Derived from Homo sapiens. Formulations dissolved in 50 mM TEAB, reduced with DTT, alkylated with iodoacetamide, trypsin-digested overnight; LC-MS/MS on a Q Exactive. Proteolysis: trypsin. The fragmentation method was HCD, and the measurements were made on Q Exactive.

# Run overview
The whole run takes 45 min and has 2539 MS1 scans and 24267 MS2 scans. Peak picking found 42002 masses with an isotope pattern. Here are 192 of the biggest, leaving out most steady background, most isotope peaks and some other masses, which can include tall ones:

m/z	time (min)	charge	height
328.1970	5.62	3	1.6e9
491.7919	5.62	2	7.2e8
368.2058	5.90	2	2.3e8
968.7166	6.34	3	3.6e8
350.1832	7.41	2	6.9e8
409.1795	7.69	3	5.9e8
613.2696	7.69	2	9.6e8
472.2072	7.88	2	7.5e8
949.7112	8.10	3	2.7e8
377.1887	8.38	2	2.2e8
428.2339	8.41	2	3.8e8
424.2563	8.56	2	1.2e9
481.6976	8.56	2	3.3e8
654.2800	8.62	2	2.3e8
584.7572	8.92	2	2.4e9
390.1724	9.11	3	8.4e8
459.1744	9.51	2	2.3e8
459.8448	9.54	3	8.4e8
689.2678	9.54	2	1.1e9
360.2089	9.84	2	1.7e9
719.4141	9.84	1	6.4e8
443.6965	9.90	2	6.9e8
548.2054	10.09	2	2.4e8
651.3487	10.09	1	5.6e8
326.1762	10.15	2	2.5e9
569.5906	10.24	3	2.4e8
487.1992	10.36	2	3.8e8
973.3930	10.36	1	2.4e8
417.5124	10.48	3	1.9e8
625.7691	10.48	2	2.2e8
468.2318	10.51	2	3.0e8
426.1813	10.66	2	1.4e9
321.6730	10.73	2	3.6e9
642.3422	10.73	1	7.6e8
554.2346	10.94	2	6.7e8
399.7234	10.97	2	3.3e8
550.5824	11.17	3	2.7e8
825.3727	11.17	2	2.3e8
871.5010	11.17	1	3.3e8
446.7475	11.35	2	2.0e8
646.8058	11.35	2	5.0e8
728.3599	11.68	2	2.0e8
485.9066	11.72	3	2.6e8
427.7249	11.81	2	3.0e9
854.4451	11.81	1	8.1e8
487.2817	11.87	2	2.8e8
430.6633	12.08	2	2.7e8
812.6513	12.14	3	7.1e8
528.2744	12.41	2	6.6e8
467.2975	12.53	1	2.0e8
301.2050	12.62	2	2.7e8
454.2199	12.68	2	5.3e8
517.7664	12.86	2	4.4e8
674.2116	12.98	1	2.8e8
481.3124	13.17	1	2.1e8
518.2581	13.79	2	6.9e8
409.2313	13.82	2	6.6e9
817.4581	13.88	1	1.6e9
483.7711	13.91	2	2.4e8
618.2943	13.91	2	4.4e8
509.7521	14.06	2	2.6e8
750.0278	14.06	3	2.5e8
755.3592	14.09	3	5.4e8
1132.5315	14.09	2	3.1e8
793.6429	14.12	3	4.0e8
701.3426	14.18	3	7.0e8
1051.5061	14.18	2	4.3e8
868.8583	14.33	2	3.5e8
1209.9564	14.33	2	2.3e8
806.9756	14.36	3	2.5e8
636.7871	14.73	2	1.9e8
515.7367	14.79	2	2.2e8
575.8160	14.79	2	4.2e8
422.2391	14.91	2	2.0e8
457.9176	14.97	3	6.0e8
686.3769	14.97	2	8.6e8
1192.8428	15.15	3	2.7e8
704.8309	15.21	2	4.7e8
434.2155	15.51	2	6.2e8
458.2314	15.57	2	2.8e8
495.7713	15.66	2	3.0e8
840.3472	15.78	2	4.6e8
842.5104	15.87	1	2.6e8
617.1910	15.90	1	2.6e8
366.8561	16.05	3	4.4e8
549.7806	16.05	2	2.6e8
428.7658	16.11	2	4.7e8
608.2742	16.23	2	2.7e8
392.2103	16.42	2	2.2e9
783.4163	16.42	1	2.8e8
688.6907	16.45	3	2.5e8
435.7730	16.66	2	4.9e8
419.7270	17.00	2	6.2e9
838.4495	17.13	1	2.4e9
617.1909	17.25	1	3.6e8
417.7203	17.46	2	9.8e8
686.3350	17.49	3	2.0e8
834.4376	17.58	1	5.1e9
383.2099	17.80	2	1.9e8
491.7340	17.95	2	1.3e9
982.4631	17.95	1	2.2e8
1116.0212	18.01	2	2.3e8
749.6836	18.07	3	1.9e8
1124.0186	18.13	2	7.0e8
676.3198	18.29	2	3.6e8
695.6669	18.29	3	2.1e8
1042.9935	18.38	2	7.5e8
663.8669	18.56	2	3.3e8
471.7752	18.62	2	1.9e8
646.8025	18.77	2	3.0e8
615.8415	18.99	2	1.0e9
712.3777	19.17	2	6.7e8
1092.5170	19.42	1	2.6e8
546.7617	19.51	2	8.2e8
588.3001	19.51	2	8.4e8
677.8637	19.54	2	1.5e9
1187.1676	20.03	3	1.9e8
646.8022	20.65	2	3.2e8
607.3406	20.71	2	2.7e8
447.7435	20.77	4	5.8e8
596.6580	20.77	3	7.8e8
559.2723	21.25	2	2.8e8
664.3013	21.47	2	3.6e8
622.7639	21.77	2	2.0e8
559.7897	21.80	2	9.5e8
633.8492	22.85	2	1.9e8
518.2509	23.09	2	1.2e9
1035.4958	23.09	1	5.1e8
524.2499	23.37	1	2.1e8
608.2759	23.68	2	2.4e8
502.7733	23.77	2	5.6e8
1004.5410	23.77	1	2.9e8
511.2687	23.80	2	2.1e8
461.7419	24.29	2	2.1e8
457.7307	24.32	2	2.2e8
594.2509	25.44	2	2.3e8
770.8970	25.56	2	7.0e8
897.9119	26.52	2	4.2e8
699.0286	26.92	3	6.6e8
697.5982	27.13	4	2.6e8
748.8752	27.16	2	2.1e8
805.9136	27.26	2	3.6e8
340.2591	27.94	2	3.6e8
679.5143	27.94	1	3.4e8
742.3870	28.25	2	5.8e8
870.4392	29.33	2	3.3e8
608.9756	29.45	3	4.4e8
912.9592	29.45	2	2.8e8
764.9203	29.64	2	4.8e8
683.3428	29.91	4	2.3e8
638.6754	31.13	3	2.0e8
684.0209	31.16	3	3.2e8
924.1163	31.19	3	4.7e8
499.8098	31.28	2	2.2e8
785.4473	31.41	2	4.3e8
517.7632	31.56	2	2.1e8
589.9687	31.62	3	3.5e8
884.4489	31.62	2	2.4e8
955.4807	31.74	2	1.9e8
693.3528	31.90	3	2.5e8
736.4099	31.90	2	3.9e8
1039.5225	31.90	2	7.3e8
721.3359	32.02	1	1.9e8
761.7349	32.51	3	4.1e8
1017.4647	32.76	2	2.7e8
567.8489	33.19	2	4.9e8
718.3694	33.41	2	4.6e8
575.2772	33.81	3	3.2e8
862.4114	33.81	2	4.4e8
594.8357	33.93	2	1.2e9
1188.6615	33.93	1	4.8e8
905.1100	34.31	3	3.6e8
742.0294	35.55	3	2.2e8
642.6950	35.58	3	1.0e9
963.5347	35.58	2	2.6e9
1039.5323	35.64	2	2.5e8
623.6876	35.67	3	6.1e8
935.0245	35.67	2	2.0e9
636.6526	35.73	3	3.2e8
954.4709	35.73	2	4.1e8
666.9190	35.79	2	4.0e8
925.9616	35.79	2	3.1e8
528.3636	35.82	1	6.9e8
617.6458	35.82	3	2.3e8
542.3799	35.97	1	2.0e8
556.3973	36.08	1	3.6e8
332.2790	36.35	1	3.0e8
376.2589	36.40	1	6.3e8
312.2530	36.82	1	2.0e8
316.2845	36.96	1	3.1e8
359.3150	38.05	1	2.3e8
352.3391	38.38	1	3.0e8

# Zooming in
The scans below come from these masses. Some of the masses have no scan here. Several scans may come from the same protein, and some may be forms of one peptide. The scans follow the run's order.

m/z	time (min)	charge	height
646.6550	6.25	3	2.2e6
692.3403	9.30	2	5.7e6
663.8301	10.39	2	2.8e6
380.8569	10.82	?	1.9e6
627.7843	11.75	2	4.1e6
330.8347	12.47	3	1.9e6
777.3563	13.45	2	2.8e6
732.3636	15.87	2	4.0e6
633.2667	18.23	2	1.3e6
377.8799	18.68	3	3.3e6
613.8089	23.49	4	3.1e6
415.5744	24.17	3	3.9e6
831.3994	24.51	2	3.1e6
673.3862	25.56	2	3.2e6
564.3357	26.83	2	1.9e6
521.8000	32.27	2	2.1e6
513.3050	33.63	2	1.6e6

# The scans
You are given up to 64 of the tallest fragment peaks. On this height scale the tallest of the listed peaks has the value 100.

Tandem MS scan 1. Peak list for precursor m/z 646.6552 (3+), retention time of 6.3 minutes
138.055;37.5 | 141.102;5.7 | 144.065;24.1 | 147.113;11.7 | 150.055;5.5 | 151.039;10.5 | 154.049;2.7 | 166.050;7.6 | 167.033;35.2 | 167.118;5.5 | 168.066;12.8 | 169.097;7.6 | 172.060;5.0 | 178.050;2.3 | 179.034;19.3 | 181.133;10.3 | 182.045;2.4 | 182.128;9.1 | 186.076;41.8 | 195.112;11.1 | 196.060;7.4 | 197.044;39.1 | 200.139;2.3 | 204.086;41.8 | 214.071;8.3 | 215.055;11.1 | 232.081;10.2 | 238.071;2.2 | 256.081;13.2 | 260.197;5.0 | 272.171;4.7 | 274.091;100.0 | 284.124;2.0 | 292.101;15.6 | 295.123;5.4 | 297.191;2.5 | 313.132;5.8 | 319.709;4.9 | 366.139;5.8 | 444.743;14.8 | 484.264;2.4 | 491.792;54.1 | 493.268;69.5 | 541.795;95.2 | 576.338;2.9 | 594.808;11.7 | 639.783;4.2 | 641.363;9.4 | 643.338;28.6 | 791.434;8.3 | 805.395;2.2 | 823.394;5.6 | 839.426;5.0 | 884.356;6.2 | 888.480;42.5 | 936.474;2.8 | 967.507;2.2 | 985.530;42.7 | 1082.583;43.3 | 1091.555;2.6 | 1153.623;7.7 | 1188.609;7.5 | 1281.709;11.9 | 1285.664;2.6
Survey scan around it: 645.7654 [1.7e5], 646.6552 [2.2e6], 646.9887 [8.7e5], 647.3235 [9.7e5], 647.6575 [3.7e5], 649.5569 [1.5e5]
Annotation: {"147.113": "y1 +K", "260.197": "y2 +I", "576.338": "y5 +SQT", "791.434": "y8 +SGA", "888.480": "y9 +P", "444.743": "y9²⁺", "985.530": "y10 +P", "493.268": "y10²⁺", "1082.583": "y11 +P", "541.795": "y11²⁺", "1153.623": "y12 +A", "200.139": "b2 +KA", "297.191": "b3 +P", "484.264": "y10-H2O²⁺", "182.128": "b2-H2O", "138.055": "oxonium HexNAc fragment", "144.065": "oxonium HexNAc fragment", "168.066": "oxonium HexNAc-2H2O", "186.076": "oxonium HexNAc-H2O", "204.086": "oxonium HexNAc", "274.091": "oxonium NeuAc-H2O", "292.101": "oxonium NeuAc", "366.139": "oxonium HexHexNAc", "641.363": "Y0²⁺", "1281.709": "Y0", "141.102": "internal AP-CO", "167.118": "internal PP-CO", "169.097": "internal AP", "195.112": "internal PP"}
Sequence: KAPPPSGASQTIK and O-linked sugar of composition HexNAc1Hex1NeuAc1 (+656.228 Da), position not fixed by the fragments [90%]
From: Proteoglycan 4 (PRG4, Q92954)

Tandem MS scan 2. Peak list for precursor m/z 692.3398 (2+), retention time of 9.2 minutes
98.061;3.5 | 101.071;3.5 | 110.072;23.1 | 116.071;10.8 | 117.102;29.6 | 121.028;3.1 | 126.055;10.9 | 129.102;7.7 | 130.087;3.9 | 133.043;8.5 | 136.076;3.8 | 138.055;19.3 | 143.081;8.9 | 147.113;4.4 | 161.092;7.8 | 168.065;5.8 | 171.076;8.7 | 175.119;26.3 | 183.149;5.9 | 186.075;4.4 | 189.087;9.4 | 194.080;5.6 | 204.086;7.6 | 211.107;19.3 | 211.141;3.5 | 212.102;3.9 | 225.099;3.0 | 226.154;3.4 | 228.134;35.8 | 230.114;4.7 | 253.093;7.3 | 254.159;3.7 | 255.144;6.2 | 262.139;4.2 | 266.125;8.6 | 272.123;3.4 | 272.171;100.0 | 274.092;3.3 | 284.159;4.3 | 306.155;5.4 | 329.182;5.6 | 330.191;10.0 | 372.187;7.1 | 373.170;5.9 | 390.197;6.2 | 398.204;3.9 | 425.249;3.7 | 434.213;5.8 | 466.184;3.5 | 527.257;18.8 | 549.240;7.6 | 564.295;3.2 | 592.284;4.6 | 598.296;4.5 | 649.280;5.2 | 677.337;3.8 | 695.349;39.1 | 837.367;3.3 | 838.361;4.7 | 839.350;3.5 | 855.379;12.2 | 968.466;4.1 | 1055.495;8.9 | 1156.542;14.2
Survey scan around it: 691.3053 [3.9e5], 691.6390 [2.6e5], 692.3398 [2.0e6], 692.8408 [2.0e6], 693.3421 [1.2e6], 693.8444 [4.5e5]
Annotation: {"147.113": "y1 +K", "262.139": "y2 +D", "390.197": "y3 +Q", "527.257": "y4 +H", "598.296": "y5 +A", "695.349": "y6 +P", "855.379": "y7 +C(cam)", "968.466": "y8 +L", "1055.495": "y9 +S", "1156.542": "y10 +T", "228.134": "b2 +VQ", "329.182": "b3 +T", "129.102": "y1-H2O", "130.087": "y1-NH3", "372.187": "y3-H2O", "373.170": "y3-NH3", "677.337": "y6-H2O", "837.367": "y7-H2O", "838.361": "y7-NH3", "211.107": "b2-NH3", "398.204": "b4-H2O", "306.155": "internal PAH", "434.213": "internal PAHQ", "466.184": "internal C(cam)PAH", "549.240": "internal PAHQD", "101.071": "Imm-Q", "110.072": "Imm-H", "133.043": "Imm-C(cam)"}
Sequence: VQTSLC(cam)PAHQDK [99%]
From: Semenogelin-1 (SEMG1, P04279)

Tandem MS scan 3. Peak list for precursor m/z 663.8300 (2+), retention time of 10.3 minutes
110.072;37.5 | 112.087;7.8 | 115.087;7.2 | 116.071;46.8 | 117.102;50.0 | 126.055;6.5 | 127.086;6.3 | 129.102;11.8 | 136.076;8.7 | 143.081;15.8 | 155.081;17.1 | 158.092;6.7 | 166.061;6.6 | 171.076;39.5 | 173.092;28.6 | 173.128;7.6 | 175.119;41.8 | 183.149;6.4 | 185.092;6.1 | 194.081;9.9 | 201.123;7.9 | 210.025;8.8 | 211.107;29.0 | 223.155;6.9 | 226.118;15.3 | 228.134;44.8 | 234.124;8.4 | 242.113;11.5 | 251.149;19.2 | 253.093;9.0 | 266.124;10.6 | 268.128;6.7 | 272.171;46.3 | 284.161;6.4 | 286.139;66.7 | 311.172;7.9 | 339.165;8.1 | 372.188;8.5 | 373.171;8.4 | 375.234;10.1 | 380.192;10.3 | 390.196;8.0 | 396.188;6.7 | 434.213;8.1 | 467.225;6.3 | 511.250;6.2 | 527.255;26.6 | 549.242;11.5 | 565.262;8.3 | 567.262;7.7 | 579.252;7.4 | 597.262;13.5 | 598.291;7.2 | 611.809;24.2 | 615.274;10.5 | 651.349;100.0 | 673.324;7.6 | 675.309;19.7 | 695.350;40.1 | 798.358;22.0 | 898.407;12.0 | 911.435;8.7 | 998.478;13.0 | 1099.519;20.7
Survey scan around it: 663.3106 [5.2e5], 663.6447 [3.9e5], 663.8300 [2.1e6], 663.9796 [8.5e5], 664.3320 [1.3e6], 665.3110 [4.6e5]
Against scan 2, this peptide measures about 57.02 Da lighter. Recurring here: that scan's b2, y3, y4, y5 and y6. Shifted by that mass: scan 2's y7 to 798.358, y8 to 911.435, y9 to 998.478, y10 to 1099.519.
Annotation: {"390.196": "y3 +QDK", "527.255": "y4 +H", "598.291": "y5 +A", "695.350": "y6 +P", "798.358": "y7 +C", "911.435": "y8 +L", "998.478": "y9 +S", "1099.519": "y10 +T", "228.134": "b2 +VQ", "129.102": "y1-H2O", "372.188": "y3-H2O", "373.171": "y3-NH3", "339.165": "y6-H2O²⁺", "211.107": "b2-NH3", "311.172": "b3-H2O", "615.274": "b6-NH3", "434.213": "internal PAHQ", "549.242": "internal PAHQD", "110.072": "Imm-H"}
Sequence: VQTSLCPAHQDK [99%]
From: Semenogelin-1 (SEMG1, P04279)

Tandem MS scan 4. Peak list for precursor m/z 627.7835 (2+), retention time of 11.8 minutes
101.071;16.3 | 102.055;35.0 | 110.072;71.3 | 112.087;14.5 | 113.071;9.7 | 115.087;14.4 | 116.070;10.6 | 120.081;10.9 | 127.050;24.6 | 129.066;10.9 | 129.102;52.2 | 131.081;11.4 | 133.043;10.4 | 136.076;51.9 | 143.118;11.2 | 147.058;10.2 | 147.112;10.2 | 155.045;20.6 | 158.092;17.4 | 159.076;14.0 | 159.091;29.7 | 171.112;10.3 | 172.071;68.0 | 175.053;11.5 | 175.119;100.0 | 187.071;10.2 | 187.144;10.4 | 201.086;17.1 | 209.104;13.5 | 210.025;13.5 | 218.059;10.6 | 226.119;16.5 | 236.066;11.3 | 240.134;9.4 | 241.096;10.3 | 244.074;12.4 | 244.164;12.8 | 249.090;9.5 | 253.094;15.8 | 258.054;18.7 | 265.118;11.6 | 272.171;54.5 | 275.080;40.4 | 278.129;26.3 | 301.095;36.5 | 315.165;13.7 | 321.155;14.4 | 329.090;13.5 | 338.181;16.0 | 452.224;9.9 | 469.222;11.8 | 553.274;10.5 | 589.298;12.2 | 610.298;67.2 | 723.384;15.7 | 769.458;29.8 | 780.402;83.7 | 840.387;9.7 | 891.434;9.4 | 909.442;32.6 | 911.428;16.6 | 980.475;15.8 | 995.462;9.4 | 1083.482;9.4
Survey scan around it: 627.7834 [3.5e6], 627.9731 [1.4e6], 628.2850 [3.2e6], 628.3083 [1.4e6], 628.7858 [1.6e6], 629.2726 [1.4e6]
Annotation: {"175.119": "y1 +R", "338.181": "y2 +Y", "452.224": "y3 +N", "553.274": "y4 +T", "610.298": "y5 +G", "723.384": "y6 +L", "780.402": "y7 +G", "909.442": "y8 +E", "980.475": "y9 +A", "275.080": "b2 +NC(cam)", "158.092": "y1-NH3", "321.155": "y2-NH3", "891.434": "y8-H2O", "258.054": "b2-NH3", "329.090": "b3-NH3", "102.055": "Imm-E", "112.087": "Imm-R-NH3", "133.043": "Imm-C(cam)", "136.076": "Imm-Y"}
Sequence: NC(cam)AEGLGTNYR [99%]
From: Prothrombin (F2, P00734)

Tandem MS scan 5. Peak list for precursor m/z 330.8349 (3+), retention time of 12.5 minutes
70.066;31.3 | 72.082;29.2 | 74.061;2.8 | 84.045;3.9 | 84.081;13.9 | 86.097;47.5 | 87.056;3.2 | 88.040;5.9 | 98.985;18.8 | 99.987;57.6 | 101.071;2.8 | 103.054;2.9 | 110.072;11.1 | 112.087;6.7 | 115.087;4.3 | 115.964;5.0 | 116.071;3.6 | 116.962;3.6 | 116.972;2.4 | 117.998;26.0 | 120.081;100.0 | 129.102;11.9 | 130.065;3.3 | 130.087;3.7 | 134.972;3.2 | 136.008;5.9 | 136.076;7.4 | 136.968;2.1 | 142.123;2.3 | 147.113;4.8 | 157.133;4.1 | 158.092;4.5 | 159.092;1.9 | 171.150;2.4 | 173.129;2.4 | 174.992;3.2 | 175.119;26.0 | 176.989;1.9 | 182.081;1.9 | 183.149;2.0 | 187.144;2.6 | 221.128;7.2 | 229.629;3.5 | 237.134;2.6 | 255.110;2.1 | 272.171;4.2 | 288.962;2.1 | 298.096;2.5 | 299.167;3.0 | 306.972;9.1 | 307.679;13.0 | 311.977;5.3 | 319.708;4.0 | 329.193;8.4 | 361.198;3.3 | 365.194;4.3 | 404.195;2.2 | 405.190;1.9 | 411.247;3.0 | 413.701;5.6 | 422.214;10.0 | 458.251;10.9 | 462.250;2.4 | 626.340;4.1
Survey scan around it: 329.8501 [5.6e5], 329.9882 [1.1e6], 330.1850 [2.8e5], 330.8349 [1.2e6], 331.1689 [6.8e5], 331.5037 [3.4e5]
Annotation: {"175.119": "y1 +R", "361.198": "y2 +W", "458.251": "y3 +P", "229.629": "y3²⁺", "307.679": "y4²⁺ +R", "365.194": "y5²⁺ +D", "422.214": "y6²⁺ +N", "158.092": "y1-NH3", "299.167": "y4-NH3²⁺", "413.701": "y6-NH3²⁺", "70.066": "Imm-P", "87.056": "Imm-N", "88.040": "Imm-D", "112.087": "Imm-R-NH3", "120.081": "Imm-F", "159.092": "Imm-W"}
Sequence: FNDRPWR [99%]
From: Laminin subunit gamma-1 (LAMC1, P11047)

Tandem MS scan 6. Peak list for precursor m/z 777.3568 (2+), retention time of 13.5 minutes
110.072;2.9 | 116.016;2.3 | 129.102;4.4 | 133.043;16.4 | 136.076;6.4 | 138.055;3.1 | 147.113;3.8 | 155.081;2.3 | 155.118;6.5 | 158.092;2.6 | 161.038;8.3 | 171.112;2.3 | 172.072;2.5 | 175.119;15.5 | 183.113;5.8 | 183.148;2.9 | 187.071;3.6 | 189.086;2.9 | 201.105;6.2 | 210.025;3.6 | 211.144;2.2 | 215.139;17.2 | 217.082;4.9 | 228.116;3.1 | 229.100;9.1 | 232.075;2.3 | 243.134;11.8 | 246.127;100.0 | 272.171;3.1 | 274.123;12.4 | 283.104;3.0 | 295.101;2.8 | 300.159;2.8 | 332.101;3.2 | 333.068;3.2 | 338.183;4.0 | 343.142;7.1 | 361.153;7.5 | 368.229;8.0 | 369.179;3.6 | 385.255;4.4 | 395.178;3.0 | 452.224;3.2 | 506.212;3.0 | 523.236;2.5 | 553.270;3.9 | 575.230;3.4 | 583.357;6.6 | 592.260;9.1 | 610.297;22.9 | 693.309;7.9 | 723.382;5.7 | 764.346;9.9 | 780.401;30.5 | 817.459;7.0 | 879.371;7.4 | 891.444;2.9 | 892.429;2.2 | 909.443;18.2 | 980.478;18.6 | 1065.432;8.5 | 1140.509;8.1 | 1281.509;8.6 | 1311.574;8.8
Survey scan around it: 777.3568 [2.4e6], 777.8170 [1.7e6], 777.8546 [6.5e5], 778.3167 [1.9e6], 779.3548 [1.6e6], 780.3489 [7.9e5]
Relative to scan 4, this peptide measures about 299.15 Da heavier. The peaks in common include that scan's y2, y3, y4, y5, y6, y7, y8 and y9.
Annotation: {"175.119": "y1 +R", "338.183": "y2 +Y", "452.224": "y3 +N", "553.270": "y4 +T", "610.297": "y5 +G", "723.382": "y6 +L", "780.401": "y7 +G", "909.443": "y8 +E", "980.478": "y9 +A", "1140.509": "y10 +C(cam)", "1311.574": "y12 +GN", "243.134": "b2 +LE", "300.159": "b3 +G", "158.092": "y1-NH3", "215.139": "a2", "332.101": "internal GNC(cam)", "133.043": "Imm-C(cam)", "136.076": "Imm-Y"}
Sequence: LEGNC(cam)AEGLGTNYR [99%]
From: Prothrombin (F2, P00734)

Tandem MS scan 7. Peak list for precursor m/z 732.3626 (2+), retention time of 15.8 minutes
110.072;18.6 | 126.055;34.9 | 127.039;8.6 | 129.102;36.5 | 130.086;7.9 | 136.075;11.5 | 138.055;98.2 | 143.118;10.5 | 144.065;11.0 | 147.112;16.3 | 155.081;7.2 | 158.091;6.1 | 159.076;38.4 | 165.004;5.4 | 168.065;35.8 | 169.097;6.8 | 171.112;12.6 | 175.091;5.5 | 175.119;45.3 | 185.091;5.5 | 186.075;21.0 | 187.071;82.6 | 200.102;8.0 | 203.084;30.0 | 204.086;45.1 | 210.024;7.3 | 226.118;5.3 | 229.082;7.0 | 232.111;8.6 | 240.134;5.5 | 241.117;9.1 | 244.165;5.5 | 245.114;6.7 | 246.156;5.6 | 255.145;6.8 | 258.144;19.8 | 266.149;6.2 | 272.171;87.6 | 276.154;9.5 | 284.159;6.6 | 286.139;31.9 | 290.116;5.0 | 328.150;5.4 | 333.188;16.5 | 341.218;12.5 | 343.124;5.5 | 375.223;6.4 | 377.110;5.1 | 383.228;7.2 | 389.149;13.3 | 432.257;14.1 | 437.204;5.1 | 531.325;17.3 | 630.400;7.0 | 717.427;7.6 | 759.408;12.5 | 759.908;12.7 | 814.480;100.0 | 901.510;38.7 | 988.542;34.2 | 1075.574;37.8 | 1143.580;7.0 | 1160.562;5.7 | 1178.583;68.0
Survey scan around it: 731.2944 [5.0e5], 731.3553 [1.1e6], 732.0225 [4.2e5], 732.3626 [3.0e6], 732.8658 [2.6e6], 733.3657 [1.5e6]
Annotation: {"175.119": "y1 +R", "246.156": "y2 +A", "333.188": "y3 +S", "432.257": "y4 +V", "531.325": "y5 +V", "717.427": "y7 +SV", "814.480": "y8 +P", "901.510": "y9 +S", "988.542": "y10 +S", "1075.574": "y11 +S", "1178.583": "y12 +C", "187.071": "b2 +DA", "286.139": "b3 +V", "389.149": "b4 +C", "158.091": "y1-NH3", "1160.562": "y12-H2O", "159.076": "a2", "258.144": "a3", "143.118": "internal AV-CO", "171.112": "internal AV", "175.091": "internal VC-CO", "185.091": "internal SP", "203.084": "internal VC", "266.149": "internal PSV-H2O", "284.159": "internal PSV", "290.116": "internal VCS", "383.228": "internal PSVV"}
Sequence: DAVCSSSPSVVVSAR [99%]
From: Desmoglein-3 (DSG3, P32926)

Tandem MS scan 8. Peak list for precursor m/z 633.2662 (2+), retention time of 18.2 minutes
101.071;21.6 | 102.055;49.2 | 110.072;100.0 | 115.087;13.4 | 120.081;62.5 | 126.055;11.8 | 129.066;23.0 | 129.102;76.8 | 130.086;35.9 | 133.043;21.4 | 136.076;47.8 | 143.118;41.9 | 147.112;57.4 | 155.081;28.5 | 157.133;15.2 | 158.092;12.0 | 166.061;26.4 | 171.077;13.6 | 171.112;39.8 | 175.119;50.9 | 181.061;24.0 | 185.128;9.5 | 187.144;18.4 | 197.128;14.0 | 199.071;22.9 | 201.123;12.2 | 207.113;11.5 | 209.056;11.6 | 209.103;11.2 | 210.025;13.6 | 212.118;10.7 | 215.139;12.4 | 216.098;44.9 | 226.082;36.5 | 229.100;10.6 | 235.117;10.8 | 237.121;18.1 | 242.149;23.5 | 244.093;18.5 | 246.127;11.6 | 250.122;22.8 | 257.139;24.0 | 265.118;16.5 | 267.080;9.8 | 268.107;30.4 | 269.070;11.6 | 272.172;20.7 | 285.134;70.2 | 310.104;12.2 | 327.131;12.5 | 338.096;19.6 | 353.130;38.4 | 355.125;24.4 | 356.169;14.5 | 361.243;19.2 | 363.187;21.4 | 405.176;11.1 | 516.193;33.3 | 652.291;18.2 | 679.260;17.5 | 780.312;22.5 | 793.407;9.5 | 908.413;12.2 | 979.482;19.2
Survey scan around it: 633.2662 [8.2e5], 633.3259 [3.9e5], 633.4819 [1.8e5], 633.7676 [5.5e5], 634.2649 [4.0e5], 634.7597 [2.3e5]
Annotation: {"147.112": "y1 +K", "250.122": "y2 +C", "353.130": "y3 +C", "516.193": "y4 +Y", "679.260": "y5 +Y", "780.312": "y6 +T", "244.093": "b2 +EN", "129.102": "y1-H2O", "130.086": "y1-NH3", "226.082": "b2-H2O", "355.125": "b3-H2O", "102.055": "a1", "216.098": "a2", "136.076": "Imm-Y"}
Sequence: ENELTYYCCK [99%]
From: CD59 glycoprotein (CD59, P13987)

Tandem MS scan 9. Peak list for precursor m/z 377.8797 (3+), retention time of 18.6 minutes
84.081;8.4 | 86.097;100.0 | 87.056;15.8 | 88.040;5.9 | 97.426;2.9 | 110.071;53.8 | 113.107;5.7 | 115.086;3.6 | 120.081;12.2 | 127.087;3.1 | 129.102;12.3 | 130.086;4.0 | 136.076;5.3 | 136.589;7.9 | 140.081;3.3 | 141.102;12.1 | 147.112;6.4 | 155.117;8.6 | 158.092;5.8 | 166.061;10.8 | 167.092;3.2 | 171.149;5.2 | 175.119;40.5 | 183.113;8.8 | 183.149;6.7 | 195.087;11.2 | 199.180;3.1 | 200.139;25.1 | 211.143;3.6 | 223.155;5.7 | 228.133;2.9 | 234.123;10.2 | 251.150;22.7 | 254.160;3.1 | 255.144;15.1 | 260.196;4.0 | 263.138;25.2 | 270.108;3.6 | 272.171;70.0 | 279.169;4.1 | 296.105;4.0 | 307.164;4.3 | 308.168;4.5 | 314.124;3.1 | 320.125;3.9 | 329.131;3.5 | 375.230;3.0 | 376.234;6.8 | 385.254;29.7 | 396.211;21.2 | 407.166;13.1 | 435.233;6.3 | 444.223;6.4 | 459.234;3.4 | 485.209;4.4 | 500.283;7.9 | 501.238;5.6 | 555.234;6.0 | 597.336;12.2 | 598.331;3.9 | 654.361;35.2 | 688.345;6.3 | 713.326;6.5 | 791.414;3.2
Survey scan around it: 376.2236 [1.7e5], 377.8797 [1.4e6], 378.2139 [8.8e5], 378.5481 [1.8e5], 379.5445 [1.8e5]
Annotation: {"175.119": "y1 +R", "272.171": "y2 +P", "136.589": "y2²⁺", "385.254": "y3 +L", "500.283": "y4 +D", "597.336": "y5 +P", "654.361": "y6 +G", "791.414": "y7 +H", "396.211": "y7²⁺", "228.133": "b2 +NL", "158.092": "y1-NH3", "254.160": "y2-H2O", "255.144": "y2-NH3", "308.168": "b6-NH3²⁺", "87.056": "a1", "200.139": "a2", "167.092": "internal HG-CO", "183.149": "internal LP-CO", "195.087": "internal HG", "211.143": "internal LP", "223.155": "internal LH-CO", "251.150": "internal LH", "270.108": "internal GPD", "407.166": "internal HGPD", "86.097": "Imm-L/I", "88.040": "Imm-D", "110.071": "Imm-H"}
Sequence: NLLHGPDLPR [99%]
From: Pregnancy-specific beta-1-glycoprotein 11 (PSG11, Q9UQ72) (or a close relative)

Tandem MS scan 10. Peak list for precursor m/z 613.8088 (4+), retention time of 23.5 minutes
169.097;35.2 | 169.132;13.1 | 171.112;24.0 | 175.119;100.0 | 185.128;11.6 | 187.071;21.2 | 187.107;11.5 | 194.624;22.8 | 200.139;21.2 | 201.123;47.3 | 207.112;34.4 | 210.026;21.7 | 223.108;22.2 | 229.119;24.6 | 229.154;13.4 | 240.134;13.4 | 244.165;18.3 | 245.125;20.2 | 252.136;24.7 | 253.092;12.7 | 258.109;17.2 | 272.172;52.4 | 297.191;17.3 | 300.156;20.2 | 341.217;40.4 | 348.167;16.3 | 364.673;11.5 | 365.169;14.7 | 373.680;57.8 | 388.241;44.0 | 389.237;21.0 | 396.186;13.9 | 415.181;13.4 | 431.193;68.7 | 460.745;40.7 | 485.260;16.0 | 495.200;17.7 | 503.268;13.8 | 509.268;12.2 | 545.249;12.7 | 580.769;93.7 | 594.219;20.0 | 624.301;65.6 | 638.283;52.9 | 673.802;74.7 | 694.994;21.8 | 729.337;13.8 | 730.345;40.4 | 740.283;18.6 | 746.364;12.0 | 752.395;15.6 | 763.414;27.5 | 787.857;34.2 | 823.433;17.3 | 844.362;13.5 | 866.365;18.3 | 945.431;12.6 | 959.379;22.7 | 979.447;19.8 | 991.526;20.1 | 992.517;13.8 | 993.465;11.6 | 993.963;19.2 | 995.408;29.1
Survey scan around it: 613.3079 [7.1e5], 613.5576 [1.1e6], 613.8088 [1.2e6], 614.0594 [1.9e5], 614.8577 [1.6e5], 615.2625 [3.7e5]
Annotation: {"175.119": "y1 +R", "388.241": "y3 +GR", "194.624": "y3²⁺", "503.268": "y4 +D", "252.136": "y4²⁺", "746.364": "y6 +QD", "373.680": "y6²⁺", "431.193": "y7²⁺ +D", "545.249": "y9²⁺ +LD", "580.769": "y10²⁺ +A", "638.283": "y11²⁺ +D", "673.802": "y12²⁺ +A", "730.345": "y13²⁺ +L", "787.857": "y14²⁺ +D", "993.465": "y19²⁺", "694.994": "y20³⁺ +P", "169.097": "b2 +AP", "240.134": "b3 +A", "763.414": "b9", "991.526": "b11 +LD", "485.260": "y4-H2O", "729.337": "y6-NH3", "364.673": "y6-H2O²⁺", "365.169": "y6-NH3²⁺", "844.362": "y7-NH3", "959.379": "y8-NH3", "171.112": "internal GL", "185.128": "internal LA", "187.071": "internal AD", "200.139": "internal AK", "201.123": "internal LD-CO", "229.119": "internal LD", "258.109": "internal ADA", "297.191": "internal PAK", "300.156": "internal DLA", "396.186": "internal PPGSG", "415.181": "internal DLAD", "509.268": "internal PPGSGL", "993.963": "y19²⁺ M+1"}
Sequence: APAKPPGSGLDLADALDDQDDGRR picked at isotope +2 [99%]
From: CD99 antigen-like protein 2 (CD99L2, Q8TCZ2)

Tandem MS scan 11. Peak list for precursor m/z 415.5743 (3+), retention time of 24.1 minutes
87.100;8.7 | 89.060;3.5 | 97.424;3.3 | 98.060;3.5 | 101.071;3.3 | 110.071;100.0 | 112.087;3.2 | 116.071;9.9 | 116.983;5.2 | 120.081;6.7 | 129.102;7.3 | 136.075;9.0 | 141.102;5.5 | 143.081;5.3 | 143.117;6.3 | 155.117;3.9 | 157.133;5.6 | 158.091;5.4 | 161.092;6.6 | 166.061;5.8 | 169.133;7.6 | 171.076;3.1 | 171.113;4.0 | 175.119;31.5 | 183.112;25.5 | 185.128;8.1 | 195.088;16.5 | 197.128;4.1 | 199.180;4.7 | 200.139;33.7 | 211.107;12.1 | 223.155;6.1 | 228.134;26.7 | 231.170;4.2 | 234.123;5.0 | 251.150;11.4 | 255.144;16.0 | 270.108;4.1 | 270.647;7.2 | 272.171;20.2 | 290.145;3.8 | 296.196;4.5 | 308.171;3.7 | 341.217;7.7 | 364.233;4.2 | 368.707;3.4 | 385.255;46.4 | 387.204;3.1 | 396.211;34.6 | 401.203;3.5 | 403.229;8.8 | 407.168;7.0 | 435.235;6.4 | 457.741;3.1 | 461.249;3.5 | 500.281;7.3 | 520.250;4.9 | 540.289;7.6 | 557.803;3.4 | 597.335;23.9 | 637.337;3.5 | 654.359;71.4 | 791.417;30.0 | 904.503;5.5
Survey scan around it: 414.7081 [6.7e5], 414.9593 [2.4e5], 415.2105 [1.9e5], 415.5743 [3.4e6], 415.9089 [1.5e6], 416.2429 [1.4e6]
Compared with scan 9, this peptide measures about 113.08 Da heavier. Shared peaks include that scan's y1, y2, y3, y4, y5, y6, y7 and y7²⁺. Shifted by that mass: scan 9's b2 to 341.217 (b3 here).
Annotation: {"175.119": "y1 +R", "272.171": "y2 +P", "385.255": "y3 +L", "500.281": "y4 +D", "597.335": "y5 +P", "654.359": "y6 +G", "791.417": "y7 +H", "396.211": "y7²⁺", "904.503": "y8 +L", "228.134": "b2 +LN", "341.217": "b3 +L", "158.091": "y1-NH3", "255.144": "y2-NH3", "387.204": "y7-H2O²⁺", "557.803": "y10-NH3²⁺", "211.107": "b2-NH3", "200.139": "a2", "195.088": "internal HG", "223.155": "internal LH-CO", "251.150": "internal LH", "270.108": "internal GPD", "308.171": "internal LHG", "364.233": "internal LLH", "407.168": "internal HGPD", "110.071": "Imm-H", "112.087": "Imm-R-NH3"}
Sequence: LNLLHGPDLPR [99%]
From: Pregnancy-specific beta-1-glycoprotein 11 (PSG11, Q9UQ72) (or a close relative)

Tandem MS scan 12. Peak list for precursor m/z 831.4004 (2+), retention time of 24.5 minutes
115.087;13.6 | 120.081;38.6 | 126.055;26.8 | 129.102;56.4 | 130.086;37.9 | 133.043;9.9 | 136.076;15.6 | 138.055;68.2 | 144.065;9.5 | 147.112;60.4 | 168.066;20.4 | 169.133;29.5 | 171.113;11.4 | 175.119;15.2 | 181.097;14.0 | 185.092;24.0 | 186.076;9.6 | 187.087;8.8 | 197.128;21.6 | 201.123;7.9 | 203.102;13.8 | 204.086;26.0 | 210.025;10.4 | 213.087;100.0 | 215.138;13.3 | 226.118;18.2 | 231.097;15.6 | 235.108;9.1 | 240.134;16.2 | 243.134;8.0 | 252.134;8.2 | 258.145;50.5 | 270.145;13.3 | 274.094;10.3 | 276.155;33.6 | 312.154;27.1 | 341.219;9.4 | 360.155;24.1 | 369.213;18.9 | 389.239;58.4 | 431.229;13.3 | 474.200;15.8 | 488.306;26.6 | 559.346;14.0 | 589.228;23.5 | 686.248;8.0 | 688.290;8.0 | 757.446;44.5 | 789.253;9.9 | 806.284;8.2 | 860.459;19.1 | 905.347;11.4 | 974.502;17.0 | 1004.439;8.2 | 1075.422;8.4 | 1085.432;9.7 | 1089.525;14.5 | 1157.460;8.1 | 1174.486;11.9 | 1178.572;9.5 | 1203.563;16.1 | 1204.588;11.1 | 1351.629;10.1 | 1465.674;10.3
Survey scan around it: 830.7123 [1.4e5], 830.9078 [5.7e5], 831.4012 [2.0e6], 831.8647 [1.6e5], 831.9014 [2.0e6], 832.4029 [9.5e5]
Annotation: {"147.112": "y1 +K", "276.155": "y2 +E", "389.239": "y3 +L", "488.306": "y4 +V", "559.346": "y5 +A", "757.446": "y7 +PT", "860.459": "y8 +C", "974.502": "y9 +N", "1089.525": "y10 +D", "1203.563": "y11 +N", "1465.674": "y13 +DF", "197.128": "b2 +VP", "312.154": "b3 +D", "688.290": "b6 +FND", "905.347": "b8 +NC", "1174.486": "b11 +PTA", "129.102": "y1-H2O", "130.086": "y1-NH3", "258.145": "y2-H2O", "1085.432": "b10-H2O", "1157.460": "b11-NH3", "169.133": "a2", "171.113": "internal AV", "185.092": "internal PD-CO", "213.087": "internal PD", "215.138": "internal LE-CO", "243.134": "internal LE", "252.134": "internal PTA-H2O", "270.145": "internal PTA", "360.155": "internal PDF", "369.213": "internal PTAV", "474.200": "internal PDFN", "589.228": "internal PDFND", "120.081": "Imm-F"}
Sequence: VPDFNDNCPTAVLEK [99%]
From: Desmoglein-3 (DSG3, P32926)

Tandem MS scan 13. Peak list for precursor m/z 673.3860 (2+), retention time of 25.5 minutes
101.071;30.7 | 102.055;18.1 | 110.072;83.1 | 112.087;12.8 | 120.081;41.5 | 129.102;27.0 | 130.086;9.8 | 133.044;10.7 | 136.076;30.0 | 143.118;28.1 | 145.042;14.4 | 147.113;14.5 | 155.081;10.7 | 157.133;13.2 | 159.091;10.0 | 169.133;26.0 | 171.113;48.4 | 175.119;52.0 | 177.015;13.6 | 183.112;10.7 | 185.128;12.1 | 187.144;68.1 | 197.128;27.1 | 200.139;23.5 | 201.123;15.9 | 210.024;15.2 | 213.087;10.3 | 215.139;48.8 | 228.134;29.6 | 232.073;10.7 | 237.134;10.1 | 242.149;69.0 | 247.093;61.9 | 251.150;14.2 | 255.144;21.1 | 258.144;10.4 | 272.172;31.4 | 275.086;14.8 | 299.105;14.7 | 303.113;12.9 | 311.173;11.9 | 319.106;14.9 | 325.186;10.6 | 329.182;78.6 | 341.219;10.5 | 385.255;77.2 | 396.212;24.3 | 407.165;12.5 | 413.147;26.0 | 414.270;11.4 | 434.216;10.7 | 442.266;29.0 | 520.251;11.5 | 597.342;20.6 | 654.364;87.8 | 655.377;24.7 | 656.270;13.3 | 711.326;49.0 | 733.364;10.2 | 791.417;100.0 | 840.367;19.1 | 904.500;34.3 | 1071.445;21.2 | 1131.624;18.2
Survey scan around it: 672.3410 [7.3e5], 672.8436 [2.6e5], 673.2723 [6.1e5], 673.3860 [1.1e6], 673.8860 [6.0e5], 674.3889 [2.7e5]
Relative to scan 11, this peptide measures about 101.06 Da heavier. The peaks in common include scan 11's y1, y2, y3, y5, y6, y7, y7²⁺ and y8. Moved by the same mass: scan 11's b2 to 329.182 (b3 here), b3 to 442.266 (b4 here).
Annotation: {"175.119": "y1 +R", "272.172": "y2 +P", "385.255": "y3 +L", "597.342": "y5 +PD", "654.364": "y6 +G", "791.417": "y7 +H", "396.212": "y7²⁺", "904.500": "y8 +L", "1131.624": "y10 +NL", "215.139": "b2 +TL", "329.182": "b3 +N", "442.266": "b4 +L", "255.144": "y2-NH3", "197.128": "b2-H2O", "311.173": "b3-H2O", "187.144": "a2", "414.270": "a4", "155.081": "internal GP", "200.139": "internal LN-CO", "213.087": "internal PD", "228.134": "internal LN", "251.150": "internal LH", "341.219": "internal LNL", "407.165": "internal HGPD", "110.072": "Imm-H", "112.087": "Imm-R-NH3"}
Sequence: TLNLLHGPDLPR [99%]
From: Pregnancy-specific beta-1-glycoprotein 11 (PSG11, Q9UQ72) (or a close relative)

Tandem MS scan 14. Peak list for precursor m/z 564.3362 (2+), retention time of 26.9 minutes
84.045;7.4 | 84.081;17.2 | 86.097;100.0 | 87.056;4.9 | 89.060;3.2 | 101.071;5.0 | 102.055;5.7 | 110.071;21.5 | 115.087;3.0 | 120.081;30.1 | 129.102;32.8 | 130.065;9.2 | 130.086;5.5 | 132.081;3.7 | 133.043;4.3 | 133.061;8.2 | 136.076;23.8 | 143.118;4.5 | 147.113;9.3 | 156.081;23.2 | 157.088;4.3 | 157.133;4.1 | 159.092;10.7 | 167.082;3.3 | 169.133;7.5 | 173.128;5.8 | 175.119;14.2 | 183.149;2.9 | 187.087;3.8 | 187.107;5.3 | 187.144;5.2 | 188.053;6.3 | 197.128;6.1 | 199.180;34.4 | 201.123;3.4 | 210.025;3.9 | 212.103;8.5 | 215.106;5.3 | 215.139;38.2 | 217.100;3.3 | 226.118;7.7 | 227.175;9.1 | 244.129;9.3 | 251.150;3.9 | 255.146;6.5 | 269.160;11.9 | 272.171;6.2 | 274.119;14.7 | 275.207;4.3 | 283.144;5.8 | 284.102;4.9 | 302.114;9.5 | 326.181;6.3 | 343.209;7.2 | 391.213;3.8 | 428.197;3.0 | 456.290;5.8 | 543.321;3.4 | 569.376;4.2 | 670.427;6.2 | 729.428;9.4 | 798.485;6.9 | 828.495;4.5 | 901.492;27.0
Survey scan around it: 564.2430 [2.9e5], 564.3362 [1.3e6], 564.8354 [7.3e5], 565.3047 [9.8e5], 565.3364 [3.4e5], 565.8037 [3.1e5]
Annotation: {"175.119": "y1 +R", "272.171": "y2 +P", "343.209": "y3 +A", "456.290": "y4 +I", "569.376": "y5 +L", "670.427": "y6 +T", "798.485": "y8 +GA", "901.492": "y9 +C", "227.175": "b2 +LL", "255.146": "y2-NH3", "326.181": "y3-NH3", "199.180": "a2", "86.097": "Imm-L/I"}
Sequence: LLCGATLIAPR [99%]
From: Kallikrein-11 (KLK11, Q9UBX7)

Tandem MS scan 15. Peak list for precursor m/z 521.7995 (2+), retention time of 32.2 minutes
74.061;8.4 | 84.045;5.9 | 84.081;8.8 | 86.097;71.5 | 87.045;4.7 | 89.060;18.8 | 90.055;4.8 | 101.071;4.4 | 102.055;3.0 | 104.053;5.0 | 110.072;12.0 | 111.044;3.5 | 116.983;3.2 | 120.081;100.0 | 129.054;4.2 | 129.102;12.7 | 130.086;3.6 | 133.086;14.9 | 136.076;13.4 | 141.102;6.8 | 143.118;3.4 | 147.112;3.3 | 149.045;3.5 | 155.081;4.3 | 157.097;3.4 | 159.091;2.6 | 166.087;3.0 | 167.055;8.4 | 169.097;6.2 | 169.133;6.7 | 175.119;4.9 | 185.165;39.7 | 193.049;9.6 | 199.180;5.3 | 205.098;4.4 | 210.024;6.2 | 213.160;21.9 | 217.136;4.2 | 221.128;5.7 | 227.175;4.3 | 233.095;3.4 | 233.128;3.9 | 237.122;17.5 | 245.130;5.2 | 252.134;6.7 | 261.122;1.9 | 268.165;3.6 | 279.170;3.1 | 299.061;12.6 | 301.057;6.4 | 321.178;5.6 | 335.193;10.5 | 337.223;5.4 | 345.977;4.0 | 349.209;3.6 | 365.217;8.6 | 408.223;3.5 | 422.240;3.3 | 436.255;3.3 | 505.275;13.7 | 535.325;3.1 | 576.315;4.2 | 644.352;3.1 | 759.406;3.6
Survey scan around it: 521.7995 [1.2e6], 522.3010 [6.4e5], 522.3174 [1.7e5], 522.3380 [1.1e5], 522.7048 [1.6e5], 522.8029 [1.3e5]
Annotation: {"90.055": "y1 +A", "237.122": "y2 +F", "759.406": "y8", "213.160": "b2 +VI", "535.325": "b6", "644.352": "y7-H2O", "185.165": "a2", "141.102": "internal AP-CO", "155.081": "internal PG", "169.097": "internal AP", "252.134": "internal PPG", "268.165": "internal PGL", "365.217": "internal PPGL", "422.240": "internal PPGLG", "74.061": "Imm-T", "86.097": "Imm-L/I", "120.081": "Imm-F"}
Sequence: VIAPPGLGTFA [55%]
From: Pregnancy-specific beta-1-glycoprotein 11 (PSG11, Q9UQ72), if the peptide is right

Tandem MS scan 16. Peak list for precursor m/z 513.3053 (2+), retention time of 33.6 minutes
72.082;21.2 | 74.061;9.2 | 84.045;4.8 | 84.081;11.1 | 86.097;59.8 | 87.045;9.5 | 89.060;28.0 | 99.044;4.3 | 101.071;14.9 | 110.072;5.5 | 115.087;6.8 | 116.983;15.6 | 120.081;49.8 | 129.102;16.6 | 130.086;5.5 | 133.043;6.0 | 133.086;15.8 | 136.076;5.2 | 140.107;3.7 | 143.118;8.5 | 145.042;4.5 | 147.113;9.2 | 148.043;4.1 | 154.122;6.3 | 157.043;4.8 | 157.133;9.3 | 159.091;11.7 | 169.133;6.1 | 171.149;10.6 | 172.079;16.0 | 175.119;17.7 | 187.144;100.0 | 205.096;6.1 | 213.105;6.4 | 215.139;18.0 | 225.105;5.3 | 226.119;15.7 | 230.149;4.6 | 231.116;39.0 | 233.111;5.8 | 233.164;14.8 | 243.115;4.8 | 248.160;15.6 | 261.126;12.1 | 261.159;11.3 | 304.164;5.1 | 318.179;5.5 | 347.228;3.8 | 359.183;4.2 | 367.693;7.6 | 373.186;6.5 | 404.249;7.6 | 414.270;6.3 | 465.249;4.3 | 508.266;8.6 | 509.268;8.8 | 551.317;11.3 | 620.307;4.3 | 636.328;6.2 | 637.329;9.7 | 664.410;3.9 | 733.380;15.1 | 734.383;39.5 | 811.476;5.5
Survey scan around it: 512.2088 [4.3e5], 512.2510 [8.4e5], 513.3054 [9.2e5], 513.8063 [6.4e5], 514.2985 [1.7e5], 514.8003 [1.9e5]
Annotation: {"147.113": "y1 +K", "248.160": "y2 +T", "347.228": "y3 +V", "404.249": "y4 +G", "551.317": "y5 +F", "664.410": "y6 +L", "811.476": "y7 +F", "215.139": "b2 +TL", "129.102": "y1-H2O", "130.086": "y1-NH3", "230.149": "y2-H2O", "74.061": "a1", "187.144": "a2", "304.164": "internal FGV", "318.179": "internal LFG", "465.249": "internal FLFG", "72.082": "Imm-V", "84.081": "Imm-K-NH3", "86.097": "Imm-L/I", "120.081": "Imm-F"}
Sequence: TLFLFGVTK [75%] or TLFIFGVTK [25%]
Mass alone cannot separate the I and L versions.
From: Pregnancy-specific beta-1-glycoprotein 11 (PSG11, Q9UQ72) (or a close relative)

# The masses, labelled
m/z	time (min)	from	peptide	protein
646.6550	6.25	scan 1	KAPPPSGASQTIK + O-linked sugar of composition HexNAc1Hex1NeuAc1 (+656.228 Da) (site open)	PRG4
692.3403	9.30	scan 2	VQTSLC(cam)PAHQDK	SEMG1
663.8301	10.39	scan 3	VQTSLCPAHQDK	SEMG1
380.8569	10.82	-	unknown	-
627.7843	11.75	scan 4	NC(cam)AEGLGTNYR	F2
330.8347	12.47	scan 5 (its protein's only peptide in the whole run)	FNDRPWR	LAMC1 (rests on one peptide)
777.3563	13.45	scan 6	LEGNC(cam)AEGLGTNYR	F2
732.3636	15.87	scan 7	DAVCSSSPSVVVSAR	DSG3
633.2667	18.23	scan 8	ENELTYYCCK	CD59
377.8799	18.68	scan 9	NLLHGPDLPR	PSG11 (or a close relative)
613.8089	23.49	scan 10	APAKPPGSGLDLADALDDQDDGRR picked at isotope +2	CD99L2
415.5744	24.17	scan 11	LNLLHGPDLPR	PSG11 (or a close relative)
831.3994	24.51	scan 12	VPDFNDNCPTAVLEK	DSG3
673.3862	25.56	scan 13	TLNLLHGPDLPR	PSG11 (or a close relative)
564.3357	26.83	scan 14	LLCGATLIAPR	KLK11
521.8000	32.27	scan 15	VIAPPGLGTFA (uncertain)	PSG11, if the peptide is right
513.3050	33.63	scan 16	TLFLFGVTK (I or L uncertain)	PSG11 (or a close relative)

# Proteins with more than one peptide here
- Scans 4 and 6: 2 peptides of Prothrombin (F2, P00734). These scans cover residues 104-117 of its 622 residues.
- Scans 7 and 12: 2 peptides of Desmoglein-3 (DSG3, P32926). These scans cover residues 485-514 of its 999 residues.
- Scans 9, 11, 13 and 16: 4 peptides of Pregnancy-specific beta-1-glycoprotein 11 (PSG11, Q9UQ72). These scans cover residues 201-209 and 232-243 of its 335 residues. Each could also come from a close relative. Scan 15 may belong here too.